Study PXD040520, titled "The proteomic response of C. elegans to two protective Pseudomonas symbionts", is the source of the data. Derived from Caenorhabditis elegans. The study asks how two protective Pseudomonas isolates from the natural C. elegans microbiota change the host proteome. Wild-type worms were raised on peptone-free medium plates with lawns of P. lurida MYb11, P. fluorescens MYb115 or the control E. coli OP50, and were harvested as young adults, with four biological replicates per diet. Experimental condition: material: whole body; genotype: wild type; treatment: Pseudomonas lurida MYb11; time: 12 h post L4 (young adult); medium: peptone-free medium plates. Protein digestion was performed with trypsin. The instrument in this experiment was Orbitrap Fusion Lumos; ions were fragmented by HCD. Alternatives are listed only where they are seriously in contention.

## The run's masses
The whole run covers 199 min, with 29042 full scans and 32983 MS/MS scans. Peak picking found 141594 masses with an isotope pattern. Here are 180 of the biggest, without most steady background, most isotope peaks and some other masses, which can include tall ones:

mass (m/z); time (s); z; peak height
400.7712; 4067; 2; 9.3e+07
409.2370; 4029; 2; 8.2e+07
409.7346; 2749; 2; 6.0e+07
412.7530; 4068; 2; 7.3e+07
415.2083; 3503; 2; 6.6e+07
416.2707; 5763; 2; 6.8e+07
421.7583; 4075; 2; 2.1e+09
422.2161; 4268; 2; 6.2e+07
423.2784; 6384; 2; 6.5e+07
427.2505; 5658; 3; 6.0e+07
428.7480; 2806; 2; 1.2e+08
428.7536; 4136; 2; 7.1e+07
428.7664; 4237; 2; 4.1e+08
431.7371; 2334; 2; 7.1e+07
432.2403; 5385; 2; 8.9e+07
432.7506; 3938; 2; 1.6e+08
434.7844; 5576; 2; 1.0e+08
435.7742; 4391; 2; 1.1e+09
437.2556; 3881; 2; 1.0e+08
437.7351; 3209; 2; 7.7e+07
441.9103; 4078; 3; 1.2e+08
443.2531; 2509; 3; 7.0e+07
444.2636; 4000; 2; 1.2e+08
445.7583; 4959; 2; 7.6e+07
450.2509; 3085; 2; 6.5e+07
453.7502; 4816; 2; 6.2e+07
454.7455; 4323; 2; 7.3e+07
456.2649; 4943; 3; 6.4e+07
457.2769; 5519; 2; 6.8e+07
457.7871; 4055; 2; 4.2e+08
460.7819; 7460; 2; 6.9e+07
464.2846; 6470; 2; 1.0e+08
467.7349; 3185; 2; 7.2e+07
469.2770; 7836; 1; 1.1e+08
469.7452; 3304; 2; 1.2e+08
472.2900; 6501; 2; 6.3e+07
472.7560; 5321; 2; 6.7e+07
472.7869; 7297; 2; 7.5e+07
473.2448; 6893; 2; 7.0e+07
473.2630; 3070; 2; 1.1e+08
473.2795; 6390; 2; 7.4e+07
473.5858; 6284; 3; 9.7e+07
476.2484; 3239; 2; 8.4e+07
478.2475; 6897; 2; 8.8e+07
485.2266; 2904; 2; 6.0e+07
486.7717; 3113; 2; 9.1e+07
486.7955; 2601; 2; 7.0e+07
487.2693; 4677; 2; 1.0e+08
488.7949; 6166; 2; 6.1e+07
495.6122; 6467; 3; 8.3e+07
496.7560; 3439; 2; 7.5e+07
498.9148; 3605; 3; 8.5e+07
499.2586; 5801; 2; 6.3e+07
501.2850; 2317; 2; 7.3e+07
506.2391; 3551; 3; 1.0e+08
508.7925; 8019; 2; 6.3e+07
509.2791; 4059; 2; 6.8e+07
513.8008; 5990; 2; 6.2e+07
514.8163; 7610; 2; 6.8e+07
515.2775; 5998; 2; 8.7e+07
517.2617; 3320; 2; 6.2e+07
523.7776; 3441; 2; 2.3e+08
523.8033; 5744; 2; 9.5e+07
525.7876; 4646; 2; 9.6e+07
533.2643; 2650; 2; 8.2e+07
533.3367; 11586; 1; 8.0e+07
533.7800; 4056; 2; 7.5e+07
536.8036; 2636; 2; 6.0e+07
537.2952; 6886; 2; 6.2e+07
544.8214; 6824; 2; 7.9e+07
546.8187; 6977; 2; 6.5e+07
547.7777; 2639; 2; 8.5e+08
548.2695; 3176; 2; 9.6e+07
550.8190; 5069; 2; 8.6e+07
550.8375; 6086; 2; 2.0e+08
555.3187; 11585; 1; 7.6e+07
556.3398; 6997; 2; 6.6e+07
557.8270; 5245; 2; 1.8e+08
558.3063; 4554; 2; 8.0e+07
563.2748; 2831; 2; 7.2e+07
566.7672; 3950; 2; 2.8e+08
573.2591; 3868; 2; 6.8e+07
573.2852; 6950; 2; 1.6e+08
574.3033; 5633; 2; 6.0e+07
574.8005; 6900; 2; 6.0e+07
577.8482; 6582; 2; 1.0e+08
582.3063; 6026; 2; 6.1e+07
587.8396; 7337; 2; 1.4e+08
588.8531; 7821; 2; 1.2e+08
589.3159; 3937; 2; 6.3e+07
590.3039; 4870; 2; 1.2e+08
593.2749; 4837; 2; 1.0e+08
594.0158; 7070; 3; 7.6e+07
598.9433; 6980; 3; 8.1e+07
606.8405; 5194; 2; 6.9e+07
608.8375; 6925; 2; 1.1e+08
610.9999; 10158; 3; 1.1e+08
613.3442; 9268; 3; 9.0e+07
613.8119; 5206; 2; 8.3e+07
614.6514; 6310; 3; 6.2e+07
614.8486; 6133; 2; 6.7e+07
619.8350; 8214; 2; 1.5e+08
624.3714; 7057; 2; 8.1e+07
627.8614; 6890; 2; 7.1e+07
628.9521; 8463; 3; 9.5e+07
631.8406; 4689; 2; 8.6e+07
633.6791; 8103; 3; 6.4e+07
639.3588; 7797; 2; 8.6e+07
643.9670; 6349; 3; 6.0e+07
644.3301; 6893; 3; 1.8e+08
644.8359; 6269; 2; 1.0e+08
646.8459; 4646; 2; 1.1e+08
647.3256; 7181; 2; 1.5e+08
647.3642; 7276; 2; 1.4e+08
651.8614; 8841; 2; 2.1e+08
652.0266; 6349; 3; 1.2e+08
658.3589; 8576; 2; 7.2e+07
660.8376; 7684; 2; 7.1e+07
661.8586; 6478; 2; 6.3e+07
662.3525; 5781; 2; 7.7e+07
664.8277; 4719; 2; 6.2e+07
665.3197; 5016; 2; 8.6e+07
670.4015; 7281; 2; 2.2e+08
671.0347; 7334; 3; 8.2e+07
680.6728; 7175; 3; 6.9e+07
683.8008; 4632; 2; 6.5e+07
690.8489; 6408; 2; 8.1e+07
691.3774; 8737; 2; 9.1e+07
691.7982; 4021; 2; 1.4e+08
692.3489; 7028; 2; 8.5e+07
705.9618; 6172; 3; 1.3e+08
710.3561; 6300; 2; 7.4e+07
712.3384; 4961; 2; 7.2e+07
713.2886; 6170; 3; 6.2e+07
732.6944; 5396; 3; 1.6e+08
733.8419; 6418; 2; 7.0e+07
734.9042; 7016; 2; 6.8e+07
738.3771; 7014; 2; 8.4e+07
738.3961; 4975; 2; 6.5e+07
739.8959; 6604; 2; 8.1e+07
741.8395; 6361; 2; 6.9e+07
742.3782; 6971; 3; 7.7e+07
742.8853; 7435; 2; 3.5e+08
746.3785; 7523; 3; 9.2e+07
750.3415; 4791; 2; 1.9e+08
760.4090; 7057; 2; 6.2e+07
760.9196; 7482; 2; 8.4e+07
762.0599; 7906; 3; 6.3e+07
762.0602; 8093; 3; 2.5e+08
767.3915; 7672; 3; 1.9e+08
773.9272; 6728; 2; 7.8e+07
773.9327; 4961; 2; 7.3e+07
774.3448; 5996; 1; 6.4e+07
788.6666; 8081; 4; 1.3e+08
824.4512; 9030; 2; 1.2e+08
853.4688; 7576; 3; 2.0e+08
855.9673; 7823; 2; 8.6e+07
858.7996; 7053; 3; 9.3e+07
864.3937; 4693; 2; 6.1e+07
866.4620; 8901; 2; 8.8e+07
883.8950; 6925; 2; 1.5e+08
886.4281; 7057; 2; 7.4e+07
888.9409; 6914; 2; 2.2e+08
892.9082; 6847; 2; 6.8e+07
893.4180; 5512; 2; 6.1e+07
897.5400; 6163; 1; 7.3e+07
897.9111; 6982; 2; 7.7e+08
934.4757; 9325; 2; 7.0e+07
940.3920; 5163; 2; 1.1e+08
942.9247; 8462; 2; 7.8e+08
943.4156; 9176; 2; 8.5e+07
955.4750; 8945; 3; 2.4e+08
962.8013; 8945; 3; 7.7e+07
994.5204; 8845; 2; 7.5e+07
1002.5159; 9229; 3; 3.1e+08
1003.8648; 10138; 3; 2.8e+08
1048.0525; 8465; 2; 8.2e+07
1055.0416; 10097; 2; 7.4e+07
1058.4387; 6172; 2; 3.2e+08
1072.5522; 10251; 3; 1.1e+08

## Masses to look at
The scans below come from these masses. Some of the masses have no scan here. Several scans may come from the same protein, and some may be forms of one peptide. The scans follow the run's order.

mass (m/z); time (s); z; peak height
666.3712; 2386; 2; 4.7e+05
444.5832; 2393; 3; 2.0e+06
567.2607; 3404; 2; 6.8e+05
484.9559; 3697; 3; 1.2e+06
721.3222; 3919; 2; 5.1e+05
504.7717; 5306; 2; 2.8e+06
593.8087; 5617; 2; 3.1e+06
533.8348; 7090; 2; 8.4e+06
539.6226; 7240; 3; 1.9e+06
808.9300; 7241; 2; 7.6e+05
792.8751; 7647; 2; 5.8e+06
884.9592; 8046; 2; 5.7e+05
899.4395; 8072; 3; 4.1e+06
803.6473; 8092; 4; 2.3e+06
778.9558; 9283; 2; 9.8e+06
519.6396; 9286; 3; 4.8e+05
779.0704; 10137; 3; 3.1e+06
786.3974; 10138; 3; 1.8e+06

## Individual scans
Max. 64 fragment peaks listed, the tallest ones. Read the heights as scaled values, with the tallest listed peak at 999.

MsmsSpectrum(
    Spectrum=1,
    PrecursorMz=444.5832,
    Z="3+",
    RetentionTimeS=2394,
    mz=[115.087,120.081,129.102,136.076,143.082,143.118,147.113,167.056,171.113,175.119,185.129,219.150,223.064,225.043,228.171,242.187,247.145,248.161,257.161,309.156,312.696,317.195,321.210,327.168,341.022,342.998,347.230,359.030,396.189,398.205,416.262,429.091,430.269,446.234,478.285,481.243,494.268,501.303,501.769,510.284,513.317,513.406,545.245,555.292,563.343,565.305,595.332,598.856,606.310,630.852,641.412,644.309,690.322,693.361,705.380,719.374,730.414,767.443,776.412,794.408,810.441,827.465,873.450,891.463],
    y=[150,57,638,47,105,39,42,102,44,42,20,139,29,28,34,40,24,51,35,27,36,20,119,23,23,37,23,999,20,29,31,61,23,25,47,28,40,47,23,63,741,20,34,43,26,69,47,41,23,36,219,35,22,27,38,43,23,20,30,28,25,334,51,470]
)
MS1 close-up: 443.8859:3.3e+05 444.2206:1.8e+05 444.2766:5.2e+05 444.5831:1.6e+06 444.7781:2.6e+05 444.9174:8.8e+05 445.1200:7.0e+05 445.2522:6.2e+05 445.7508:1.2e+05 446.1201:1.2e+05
Peptide matches:
* AAGLKPTQAM[+15.9949]VTK (99%)
Ion assignments: 129.102 (y1-H2O), 891.463 (y8), 827.465 (y8-CH4SO), 115.087 (a2), 143.082 (b2), 565.305 (y5), 510.284 (y9^2+), 873.450 (y8-H2O), 248.161 (y2), 478.285 (y9-CH4SO^2+), 501.303 (y5-CH4SO), 595.332 (y11^2+), 147.113 (y1), 598.856 (y12-CH4SO^2+), 494.268 (y4), 630.852 (y12^2+), 644.309 (PTQAM[+15.9949]V internal), 398.205 (PTQA internal), 794.408 (y7), 309.156 (PTQ-H2O internal), 693.361 (y6), 446.234 (y8^2+), 501.769 (y9-NH3^2+), 347.230 (y3), 730.414 (y7-CH4SO), 430.269 (y4-CH4SO), 327.168 (PTQ internal), 767.443 (b8)

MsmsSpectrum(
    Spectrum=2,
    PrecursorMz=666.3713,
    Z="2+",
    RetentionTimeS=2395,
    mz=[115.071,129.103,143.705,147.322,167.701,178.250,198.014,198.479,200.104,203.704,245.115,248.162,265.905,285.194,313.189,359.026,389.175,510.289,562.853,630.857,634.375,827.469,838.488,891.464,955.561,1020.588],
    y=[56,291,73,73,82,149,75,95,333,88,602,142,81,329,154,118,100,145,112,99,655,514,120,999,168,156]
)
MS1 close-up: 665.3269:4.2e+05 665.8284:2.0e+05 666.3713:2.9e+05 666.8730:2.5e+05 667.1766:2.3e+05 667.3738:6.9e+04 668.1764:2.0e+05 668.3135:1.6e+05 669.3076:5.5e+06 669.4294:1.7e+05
The same neutral mass as scan 1, in a different charge state and at about the same time. Recurring here: that scan's y2, y8, y9^2+ and y12^2+.
Peptide matches:
* AAGLKPTQAM[+15.9949]VTK (99%)
Ion assignments: 891.464 (y8), 634.375 (parent-CH4SO^2+), 827.469 (y8-CH4SO), 200.104 (b3), 285.194 (a4), 129.103 (y1-H2O), 955.561 (y9-CH4SO), 1020.588 (b11-CH4SO), 313.189 (b4), 510.289 (y9^2+), 248.162 (y2), 838.488 (b9), 630.857 (y12^2+)

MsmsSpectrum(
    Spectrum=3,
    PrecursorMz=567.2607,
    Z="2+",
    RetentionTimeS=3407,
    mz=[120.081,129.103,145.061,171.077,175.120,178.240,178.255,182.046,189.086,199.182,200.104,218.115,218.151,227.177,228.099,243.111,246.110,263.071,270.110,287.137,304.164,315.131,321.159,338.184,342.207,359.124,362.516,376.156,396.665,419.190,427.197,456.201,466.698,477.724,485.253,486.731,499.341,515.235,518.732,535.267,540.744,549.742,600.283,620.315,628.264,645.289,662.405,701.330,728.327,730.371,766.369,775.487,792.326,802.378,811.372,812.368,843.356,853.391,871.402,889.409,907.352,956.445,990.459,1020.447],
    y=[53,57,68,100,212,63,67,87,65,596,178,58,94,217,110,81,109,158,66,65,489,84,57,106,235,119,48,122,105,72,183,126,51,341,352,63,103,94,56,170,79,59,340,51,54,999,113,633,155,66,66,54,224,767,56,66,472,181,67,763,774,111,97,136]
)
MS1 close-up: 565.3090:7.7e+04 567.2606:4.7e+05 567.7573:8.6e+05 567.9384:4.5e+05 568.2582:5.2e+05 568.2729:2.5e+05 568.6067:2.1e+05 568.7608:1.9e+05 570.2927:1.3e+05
Peptide matches:
* LLDM[+15.9949]PEDER (99%)
Ion assignments: 645.289 (y5), 907.352 (y7), 199.182 (a2), 304.164 (y2), 843.356 (y7-CH4SO), 342.207 (b3), 792.326 (y6), 227.177 (b2), 175.120 (y1), 535.267 (parent-CH4SO^2+), 728.327 (y6-CH4SO), 1020.447 (y8), 376.156 (LDM[+15.9949] internal), 956.445 (y8-CH4SO), 396.665 (y6^2+), 419.190 (y3), 766.369 (b7-CH4SO), 287.137 (y2-NH3), 628.264 (y5-NH3)
Probably mixed in: SGTSTTDFYR/2 at m/z 567.76, with 145.061 (b2), 246.110 (b3), 338.184 (y2), 485.253 (y3), 600.283 (y4), 701.330 (y5), 802.378 (y6), 889.409 (y7), 990.459 (y8)

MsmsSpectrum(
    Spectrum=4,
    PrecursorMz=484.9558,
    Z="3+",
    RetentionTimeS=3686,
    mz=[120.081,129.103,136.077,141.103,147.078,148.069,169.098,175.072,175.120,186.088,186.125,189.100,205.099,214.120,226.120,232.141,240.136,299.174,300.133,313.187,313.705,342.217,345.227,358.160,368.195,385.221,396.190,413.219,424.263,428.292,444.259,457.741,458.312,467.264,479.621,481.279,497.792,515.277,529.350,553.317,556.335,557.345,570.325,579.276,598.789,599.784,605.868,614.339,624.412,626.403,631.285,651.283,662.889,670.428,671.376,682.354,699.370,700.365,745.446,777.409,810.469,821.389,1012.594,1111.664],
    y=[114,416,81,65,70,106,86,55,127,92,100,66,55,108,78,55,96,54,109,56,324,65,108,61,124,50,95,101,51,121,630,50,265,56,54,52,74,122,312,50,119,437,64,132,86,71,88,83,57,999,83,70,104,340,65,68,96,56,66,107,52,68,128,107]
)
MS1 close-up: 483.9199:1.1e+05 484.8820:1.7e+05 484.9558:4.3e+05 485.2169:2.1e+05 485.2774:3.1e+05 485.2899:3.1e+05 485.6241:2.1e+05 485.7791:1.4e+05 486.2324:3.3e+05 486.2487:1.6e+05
Peptide matches:
* KNVVEEKPALIGR (99%)
Ion assignments: 626.403 (y6), 313.705 (y6^2+), 529.350 (y5), 458.312 (y4), 1012.594 (y9), 175.120 (y1), 556.335 (y10^2+), 345.227 (y3), 1111.664 (y10), 662.889 (y12^2+), 699.370 (b6), 605.868 (y11^2+), 226.120 (b2-NH3), 497.792 (y9-H2O^2+), 682.354 (b6-NH3), 671.376 (a6), 342.217 (b3), 570.325 (b5), 313.187 (NVV internal), 232.141 (y2), 424.263 (b4-NH3)

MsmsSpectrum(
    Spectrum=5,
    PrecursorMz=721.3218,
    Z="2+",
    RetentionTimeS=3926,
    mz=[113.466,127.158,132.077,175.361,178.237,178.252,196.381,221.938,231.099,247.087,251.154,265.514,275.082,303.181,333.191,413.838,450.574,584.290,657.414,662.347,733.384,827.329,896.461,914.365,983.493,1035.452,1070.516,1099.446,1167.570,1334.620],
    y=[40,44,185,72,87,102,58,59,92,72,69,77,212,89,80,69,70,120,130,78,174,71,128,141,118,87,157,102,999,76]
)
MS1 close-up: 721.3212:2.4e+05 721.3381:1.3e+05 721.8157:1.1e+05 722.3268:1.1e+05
Peptide matches:
* NC[+57.0215]PSSYATLDASR (99%)
Ion assignments: 1167.570 (y11), 275.082 (b2), 733.384 (y7), 1070.516 (y10), 896.461 (y8), 584.290 (y11^2+), 983.493 (y9), 333.191 (y3), 662.347 (y6), 247.087 (a2)

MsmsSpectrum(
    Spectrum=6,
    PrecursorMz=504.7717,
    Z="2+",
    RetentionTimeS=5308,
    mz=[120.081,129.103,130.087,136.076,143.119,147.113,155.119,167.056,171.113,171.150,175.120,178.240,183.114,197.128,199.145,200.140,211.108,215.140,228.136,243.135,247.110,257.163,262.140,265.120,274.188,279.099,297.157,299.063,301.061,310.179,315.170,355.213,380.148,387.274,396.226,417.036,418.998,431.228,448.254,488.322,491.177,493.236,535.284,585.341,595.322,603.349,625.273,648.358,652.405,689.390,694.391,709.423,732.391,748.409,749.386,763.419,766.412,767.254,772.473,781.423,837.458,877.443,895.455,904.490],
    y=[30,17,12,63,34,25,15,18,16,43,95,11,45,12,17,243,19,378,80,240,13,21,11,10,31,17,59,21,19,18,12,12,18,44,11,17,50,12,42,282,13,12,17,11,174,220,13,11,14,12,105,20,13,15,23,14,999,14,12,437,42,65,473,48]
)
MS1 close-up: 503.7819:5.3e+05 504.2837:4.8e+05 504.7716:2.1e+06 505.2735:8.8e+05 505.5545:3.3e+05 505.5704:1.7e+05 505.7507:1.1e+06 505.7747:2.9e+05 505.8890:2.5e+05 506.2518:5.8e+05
Peptide matches:
* IEYDTLVR (99%)
Ion assignments: 766.412 (y6), 895.455 (y7), 215.140 (a2), 488.322 (y4), 243.135 (b2), 603.349 (y5), 175.120 (y1), 877.443 (y7-H2O), 136.076 (immonium Y), 387.274 (y3), 274.188 (y2), 749.386 (y6-NH3), 257.163 (y2-NH3), 380.148 (YDT internal), 279.099 (YD internal), 748.409 (y6-H2O), 585.341 (y5-H2O)
Probably mixed in: NLSVFTTAR/2 at m/z 504.78, with 228.136 (b2), 315.170 (b3), 448.254 (y4), 595.322 (y5), 694.391 (y6), 781.423 (y7)

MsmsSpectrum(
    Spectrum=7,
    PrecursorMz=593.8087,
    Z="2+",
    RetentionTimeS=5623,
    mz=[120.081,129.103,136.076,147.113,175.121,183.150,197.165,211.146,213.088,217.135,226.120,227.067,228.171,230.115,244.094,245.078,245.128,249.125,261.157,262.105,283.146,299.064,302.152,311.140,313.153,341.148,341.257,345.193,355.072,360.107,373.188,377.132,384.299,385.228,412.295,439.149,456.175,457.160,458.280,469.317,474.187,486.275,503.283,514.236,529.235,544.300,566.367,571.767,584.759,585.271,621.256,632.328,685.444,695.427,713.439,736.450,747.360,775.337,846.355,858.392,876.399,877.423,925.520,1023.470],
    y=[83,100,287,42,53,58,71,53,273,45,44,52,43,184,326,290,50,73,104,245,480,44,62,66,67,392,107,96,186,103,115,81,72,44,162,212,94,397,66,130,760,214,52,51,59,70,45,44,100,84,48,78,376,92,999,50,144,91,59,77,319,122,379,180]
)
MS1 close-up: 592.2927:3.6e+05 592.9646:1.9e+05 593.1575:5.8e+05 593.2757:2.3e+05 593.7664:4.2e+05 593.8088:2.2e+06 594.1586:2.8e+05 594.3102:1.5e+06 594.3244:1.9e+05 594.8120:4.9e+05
Peptide matches:
* KVLAGPFPDQD (99%)
Ion assignments: 713.439 (b7), 474.187 (y4), 457.160 (y4-NH3), 341.148 (PDQ internal), 925.520 (b9), 685.444 (a7), 244.094 (y2-H2O), 245.078 (y2-NH3), 213.088 (PD internal), 262.105 (y2), 412.295 (b4), 469.317 (b5), 373.188 (AGPF internal), 341.257 (b3), 360.107 (y3-NH3), 456.175 (y4-H2O), 695.427 (b7-H2O), 775.337 (y7), 585.271 (PFPDQ internal), 120.081 (immonium F), 377.132 (y3), 384.299 (a4), 302.152 (GPF internal), 211.146 (b2-NH3), 245.128 (PF internal), 621.256 (y5), 566.367 (b6), 217.135 (PF-CO internal), 226.120 (AGP internal), 228.171 (b2)
Probably mixed in: YFEDEELNK/2 at m/z 593.77, with 147.113 (y1), 261.157 (y2), 311.140 (b2), 503.283 (y4), 632.328 (y5), 747.360 (y6), 876.399 (y7), 1023.470 (y8)

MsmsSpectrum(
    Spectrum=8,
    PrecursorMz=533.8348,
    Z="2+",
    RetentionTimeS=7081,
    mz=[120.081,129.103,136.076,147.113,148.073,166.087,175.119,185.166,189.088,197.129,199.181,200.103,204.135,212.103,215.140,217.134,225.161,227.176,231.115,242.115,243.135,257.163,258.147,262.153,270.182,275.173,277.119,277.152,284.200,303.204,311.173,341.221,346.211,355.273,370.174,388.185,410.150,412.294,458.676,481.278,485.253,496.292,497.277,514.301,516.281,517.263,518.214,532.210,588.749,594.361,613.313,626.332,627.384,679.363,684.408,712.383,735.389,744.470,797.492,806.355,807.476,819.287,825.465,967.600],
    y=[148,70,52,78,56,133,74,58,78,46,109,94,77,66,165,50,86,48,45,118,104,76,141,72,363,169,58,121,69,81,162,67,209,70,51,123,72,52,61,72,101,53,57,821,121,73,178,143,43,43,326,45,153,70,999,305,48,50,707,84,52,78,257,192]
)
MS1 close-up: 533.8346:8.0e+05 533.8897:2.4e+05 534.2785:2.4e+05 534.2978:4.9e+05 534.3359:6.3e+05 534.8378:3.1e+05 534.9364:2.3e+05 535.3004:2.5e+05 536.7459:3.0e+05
Peptide matches:
* VGILGLPNVGK (99%)
Ion assignments: 684.408 (y7), 514.301 (y5), 797.492 (y8), 270.182 (b3), 967.600 (y10), 311.173 (PNV internal), 627.384 (y6), 199.181 (IL-CO internal), 303.204 (y3), 147.113 (y1), 204.135 (y2), 129.103 (a2), 284.200 (GIL internal), 341.221 (GILG internal), 212.103 (PN internal), 497.277 (y5-NH3), 227.176 (IL internal)
Probably mixed in: ELLVQFYR/2 at m/z 534.30, with 175.119 (y1), 243.135 (b2), 485.253 (y3), 613.313 (y4), 712.383 (y5), 825.465 (y6)

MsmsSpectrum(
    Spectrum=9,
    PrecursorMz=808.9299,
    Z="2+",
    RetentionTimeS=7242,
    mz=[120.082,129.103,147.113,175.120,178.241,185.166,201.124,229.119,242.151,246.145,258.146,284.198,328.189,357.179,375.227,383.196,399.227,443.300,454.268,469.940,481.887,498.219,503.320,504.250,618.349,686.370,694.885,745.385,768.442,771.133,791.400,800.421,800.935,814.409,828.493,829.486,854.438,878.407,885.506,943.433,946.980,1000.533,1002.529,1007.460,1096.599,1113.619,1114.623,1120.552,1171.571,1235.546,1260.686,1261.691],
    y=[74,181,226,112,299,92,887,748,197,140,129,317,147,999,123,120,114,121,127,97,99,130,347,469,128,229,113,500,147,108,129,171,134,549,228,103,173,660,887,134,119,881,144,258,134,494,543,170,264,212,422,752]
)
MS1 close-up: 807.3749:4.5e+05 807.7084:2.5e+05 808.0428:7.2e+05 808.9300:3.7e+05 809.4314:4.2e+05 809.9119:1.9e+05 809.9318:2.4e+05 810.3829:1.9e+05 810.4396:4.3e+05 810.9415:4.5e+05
Peptide matches:
* DLQFIDGPLDKVEK (99%)
Ion assignments: 357.179 (b3), 201.124 (a2), 885.506 (y8), 1000.533 (y9), 229.119 (b2), 1114.623 (y10 iso1), 1113.619 (y10), 504.250 (b4), 1260.686 (y11), 503.320 (y4), 686.370 (y12-NH3^2+), 828.493 (y7), 147.113 (y1), 242.151 (LQ internal), 129.103 (y1-H2O), 800.421 (parent-NH3^2+), 1096.599 (y10-NH3), 258.146 (y2-H2O), 618.349 (y5), 454.268 (PLDK internal), 375.227 (y3), 383.196 (IDGP internal), 694.885 (y12^2+), 120.082 (immonium F)

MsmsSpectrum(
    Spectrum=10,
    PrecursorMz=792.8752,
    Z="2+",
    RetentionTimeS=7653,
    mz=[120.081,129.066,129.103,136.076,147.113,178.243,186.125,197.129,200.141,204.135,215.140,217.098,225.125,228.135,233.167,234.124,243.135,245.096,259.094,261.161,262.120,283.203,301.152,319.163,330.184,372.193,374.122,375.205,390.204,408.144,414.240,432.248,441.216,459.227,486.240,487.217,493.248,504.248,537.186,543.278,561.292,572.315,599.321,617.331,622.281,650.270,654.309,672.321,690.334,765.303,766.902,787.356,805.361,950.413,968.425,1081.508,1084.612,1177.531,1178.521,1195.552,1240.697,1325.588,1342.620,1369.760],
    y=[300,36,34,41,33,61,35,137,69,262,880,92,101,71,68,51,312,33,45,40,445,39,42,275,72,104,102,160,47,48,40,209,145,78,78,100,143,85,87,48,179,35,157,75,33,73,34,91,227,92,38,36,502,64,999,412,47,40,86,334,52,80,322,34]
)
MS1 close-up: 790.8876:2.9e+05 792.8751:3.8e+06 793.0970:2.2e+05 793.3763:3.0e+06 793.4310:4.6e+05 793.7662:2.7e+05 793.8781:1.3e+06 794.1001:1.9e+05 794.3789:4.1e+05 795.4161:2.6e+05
Peptide matches:
* EIFNLYDEELDGK (99%)
Ion assignments: 968.425 (y8), 215.140 (a2), 805.361 (y7), 262.120 (FN internal), 1081.508 (y9), 1195.552 (y10), 1342.620 (y11), 243.135 (b2), 120.081 (immonium F), 319.163 (y3), 204.135 (y2), 690.334 (y6), 432.248 (y4), 561.292 (y5), 375.205 (IFN internal), 599.321 (b5-H2O), 372.193 (b3-H2O), 374.122 (DEE internal), 225.125 (b2-H2O), 487.217 (b4-NH3), 672.321 (y6-H2O), 537.186 (YDEE internal), 1178.521 (y10-NH3), 504.248 (b4), 1325.588 (y11-NH3), 486.240 (b4-H2O), 617.331 (b5), 228.135 (NL internal), 200.141 (NL-CO internal), 233.167 (IF-CO internal), 950.413 (y8-H2O), 234.124 (FN-CO internal), 408.144 (YDE internal), 543.278 (y5-H2O), 390.204 (b3), 259.094 (EE internal), 301.152 (y3-H2O), 136.076 (immonium Y), 261.161 (IF internal), 414.240 (y4-H2O), 787.356 (y7-H2O), 186.125 (y2-H2O), 129.103 (y1-H2O), 147.113 (y1)

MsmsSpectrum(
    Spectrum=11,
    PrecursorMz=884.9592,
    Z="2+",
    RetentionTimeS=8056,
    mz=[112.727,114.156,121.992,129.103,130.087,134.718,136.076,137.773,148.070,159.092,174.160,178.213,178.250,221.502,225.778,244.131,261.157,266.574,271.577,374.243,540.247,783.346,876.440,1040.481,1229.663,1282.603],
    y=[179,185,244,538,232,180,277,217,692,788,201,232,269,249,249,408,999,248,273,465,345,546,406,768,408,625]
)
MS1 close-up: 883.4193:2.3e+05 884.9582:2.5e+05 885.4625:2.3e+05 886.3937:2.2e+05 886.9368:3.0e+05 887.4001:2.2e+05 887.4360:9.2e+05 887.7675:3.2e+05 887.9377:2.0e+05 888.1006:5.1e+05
Peptide matches:
* [-17.0265]-QELWNEKEIEILNK (90%)
Ion assignments: 261.157 (y2), 159.092 (immonium W), 1040.481 (b8), 1282.603 (b10), 783.346 (b6), 129.103 (y1-H2O), 374.243 (y3), 244.131 (y2-NH3), 1229.663 (y10), 876.440 (parent-NH3^2+), 540.247 (b4), 130.087 (y1-NH3)

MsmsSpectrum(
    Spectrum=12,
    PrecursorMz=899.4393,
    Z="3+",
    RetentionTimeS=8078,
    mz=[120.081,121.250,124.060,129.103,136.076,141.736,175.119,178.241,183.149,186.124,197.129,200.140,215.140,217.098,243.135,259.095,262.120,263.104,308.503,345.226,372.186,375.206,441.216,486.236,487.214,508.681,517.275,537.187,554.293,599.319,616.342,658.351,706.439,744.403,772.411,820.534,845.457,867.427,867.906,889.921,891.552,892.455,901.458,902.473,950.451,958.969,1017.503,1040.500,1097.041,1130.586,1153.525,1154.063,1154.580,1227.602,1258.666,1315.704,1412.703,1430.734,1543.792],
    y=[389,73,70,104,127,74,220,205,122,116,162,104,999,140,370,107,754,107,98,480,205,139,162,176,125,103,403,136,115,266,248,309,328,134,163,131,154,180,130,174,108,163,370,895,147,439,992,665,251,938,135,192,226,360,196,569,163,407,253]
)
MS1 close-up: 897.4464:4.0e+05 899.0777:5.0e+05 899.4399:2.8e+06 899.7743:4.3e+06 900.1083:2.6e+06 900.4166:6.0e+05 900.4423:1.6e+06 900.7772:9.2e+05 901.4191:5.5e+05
Against scan 10, the neutral mass is about 1111.56 Da heavier. Recurring here: that scan's b2. Shifted by that mass: scan 10's y2 to 1315.704 (y13 here), y3 to 1430.734 (y14 here).
Peptide matches:
* EIFNLYDEELDGKIDGTQVGDVAR (99%)
Ion assignments: 215.140 (a2), 1017.503 (y10), 1130.586 (y11), 902.473 (y9), 262.120 (FN internal), 1040.500 (y19^2+), 1315.704 (y13), 345.226 (y3), 958.969 (y18^2+), 1430.734 (y14), 517.275 (y5), 120.081 (immonium F), 901.458 (y17^2+), 243.135 (b2), 1227.602 (y22^2+), 658.351 (y13^2+), 599.319 (b5-H2O), 1097.041 (y20^2+), 616.342 (y6), 175.119 (y1), 1154.063 (y21^2+), 486.236 (b4-H2O), 772.411 (y15^2+), 892.455 (y17-H2O^2+), 845.457 (y8), 950.451 (y18-NH3^2+), 375.206 (IFN internal), 537.187 (YDEE internal), 744.403 (y7), 136.076 (immonium Y), 186.124 (GK internal), 259.095 (EE internal)

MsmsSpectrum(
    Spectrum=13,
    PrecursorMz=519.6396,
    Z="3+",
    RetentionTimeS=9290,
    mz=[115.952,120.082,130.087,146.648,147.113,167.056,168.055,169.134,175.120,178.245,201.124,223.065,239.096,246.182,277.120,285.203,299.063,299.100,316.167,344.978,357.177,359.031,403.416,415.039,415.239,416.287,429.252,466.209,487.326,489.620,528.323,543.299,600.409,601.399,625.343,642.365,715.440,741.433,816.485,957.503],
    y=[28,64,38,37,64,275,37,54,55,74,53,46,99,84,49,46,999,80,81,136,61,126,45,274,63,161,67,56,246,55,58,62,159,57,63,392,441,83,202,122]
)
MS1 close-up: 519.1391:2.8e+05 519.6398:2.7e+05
Peptide matches:
* VPAFLNVTDIAGLVK (99%)
Ion assignments: 715.440 (y7), 642.365 (b6), 487.326 (y5), 816.485 (y8), 416.287 (y4), 600.409 (y6), 957.503 (b9), 246.182 (y2), 741.433 (b7), 316.167 (PAF internal), 429.252 (PAFL internal), 147.113 (y1), 120.082 (immonium F), 415.239 (b4), 625.343 (b6-NH3), 543.299 (PAFLN internal), 357.177 (DIAG internal), 528.323 (b5), 169.134 (a2), 201.124 (VT internal), 130.087 (y1-NH3)

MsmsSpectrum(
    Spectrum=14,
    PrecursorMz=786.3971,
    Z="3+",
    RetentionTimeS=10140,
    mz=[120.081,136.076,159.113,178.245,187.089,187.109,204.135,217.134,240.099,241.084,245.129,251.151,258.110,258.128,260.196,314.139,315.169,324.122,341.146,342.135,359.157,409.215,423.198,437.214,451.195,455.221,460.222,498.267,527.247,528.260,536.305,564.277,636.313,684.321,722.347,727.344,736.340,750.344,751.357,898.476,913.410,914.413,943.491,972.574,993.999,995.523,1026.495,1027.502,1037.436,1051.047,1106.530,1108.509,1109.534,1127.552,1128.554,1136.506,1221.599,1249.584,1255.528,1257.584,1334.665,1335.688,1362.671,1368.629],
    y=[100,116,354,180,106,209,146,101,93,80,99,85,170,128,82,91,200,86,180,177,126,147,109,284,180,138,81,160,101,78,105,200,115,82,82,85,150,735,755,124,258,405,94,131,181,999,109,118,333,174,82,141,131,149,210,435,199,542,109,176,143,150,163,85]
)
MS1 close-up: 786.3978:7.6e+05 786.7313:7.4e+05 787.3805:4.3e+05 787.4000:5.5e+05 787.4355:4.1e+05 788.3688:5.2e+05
Peptide matches:
* AWIDTNDAGAVLIPFSGAFELK and a sodium ion in place of a proton (+21.982 Da), position not fixed by the fragments (40%)
* none of these (60%)
Ion assignments: 995.523 (y9), 1249.584 (b12), 1136.506 (b11), 1037.436 (b10), 1221.599 (a12), 993.999 (y19^2+), 1362.671 (b13), 498.267 (y9^2+), 1108.509 (a11), 258.128 (b2), 898.476 (y8), 536.305 (y4), 120.081 (immonium F), 260.196 (y2), 460.222 (PFSGA internal)

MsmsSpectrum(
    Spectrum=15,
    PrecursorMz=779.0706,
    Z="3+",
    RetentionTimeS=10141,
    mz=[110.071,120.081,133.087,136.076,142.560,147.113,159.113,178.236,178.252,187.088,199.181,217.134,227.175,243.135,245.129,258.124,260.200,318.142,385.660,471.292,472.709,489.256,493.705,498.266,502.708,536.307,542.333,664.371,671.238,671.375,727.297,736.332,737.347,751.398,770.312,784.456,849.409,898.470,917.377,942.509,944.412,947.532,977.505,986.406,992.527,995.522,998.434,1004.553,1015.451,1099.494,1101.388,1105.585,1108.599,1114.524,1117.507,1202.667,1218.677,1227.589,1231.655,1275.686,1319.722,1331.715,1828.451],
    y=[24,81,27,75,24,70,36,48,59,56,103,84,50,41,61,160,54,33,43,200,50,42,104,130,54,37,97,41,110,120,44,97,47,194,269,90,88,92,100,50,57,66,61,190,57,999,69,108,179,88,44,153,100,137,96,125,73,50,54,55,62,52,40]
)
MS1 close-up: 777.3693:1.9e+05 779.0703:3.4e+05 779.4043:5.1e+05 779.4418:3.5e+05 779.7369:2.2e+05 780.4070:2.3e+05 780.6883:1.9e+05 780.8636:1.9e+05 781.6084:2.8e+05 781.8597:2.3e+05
Peptide matches:
* AWIDTNDAGAVLIPFSGAFELK (99%)
Ion assignments: 995.522 (y9), 751.398 (y7), 1015.451 (b10), 258.124 (b2), 1114.524 (b11), 498.266 (y9^2+), 199.181 (LI-CO internal), 1108.599 (y10), 898.470 (y8), 217.134 (PF-CO internal), 120.081 (immonium F), 147.113 (y1), 998.434 (b10-NH3), 245.129 (PF internal), 977.505 (y9-H2O), 944.412 (b9), 260.200 (y2), 227.175 (LI internal), 1227.589 (b12), 489.256 (y9-H2O^2+), 243.135 (EL internal), 664.371 (y6), 536.307 (y4)

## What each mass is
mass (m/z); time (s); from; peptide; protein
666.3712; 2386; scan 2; AAGLKPTQAM[+15.9949]VTK; mlc-3
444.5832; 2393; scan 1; AAGLKPTQAM[+15.9949]VTK; mlc-3
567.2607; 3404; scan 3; LLDM[+15.9949]PEDER; ola-1
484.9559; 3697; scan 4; KNVVEEKPALIGR; ola-1
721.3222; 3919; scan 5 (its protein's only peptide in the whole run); NC[+57.0215]PSSYATLDASR; fntb-1 (rests on one peptide)
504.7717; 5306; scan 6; IEYDTLVR; ola-1
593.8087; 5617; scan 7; KVLAGPFPDQD; mlc-3
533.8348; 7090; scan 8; VGILGLPNVGK; ola-1
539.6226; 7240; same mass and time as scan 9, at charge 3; DLQFIDGPLDKVEK; ola-1
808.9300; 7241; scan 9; DLQFIDGPLDKVEK; ola-1
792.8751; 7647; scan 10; EIFNLYDEELDGK; mlc-3
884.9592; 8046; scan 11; [-17.0265]-QELWNEKEIEILNK; ola-1
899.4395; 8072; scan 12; EIFNLYDEELDGKIDGTQVGDVAR; mlc-3
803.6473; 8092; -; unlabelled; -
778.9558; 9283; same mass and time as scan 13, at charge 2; VPAFLNVTDIAGLVK; ola-1
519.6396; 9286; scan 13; VPAFLNVTDIAGLVK; ola-1
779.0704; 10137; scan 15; AWIDTNDAGAVLIPFSGAFELK; ola-1
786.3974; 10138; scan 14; AWIDTNDAGAVLIPFSGAFELK + a sodium ion in place of a proton (+21.982 Da) (site open) (only a guess); ola-1, if the peptide is right

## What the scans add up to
- Scans 1, 2, 7, 10 and 12: 4 peptides of Myosin, essential light chain (mlc-3, P53014). These scans cover residues 11-47 and 143-153 of its 153 residues.
- Scans 3, 4, 6, 8, 9, 11, 13 and 15: 8 peptides of Obg-like ATPase 1 (ola-1, P91917). These scans cover residues 5-17, 24-34, 83-97, 155-168, 180-187, 200-213 and 246-276 of its 395 residues. Scan 14 may belong here too.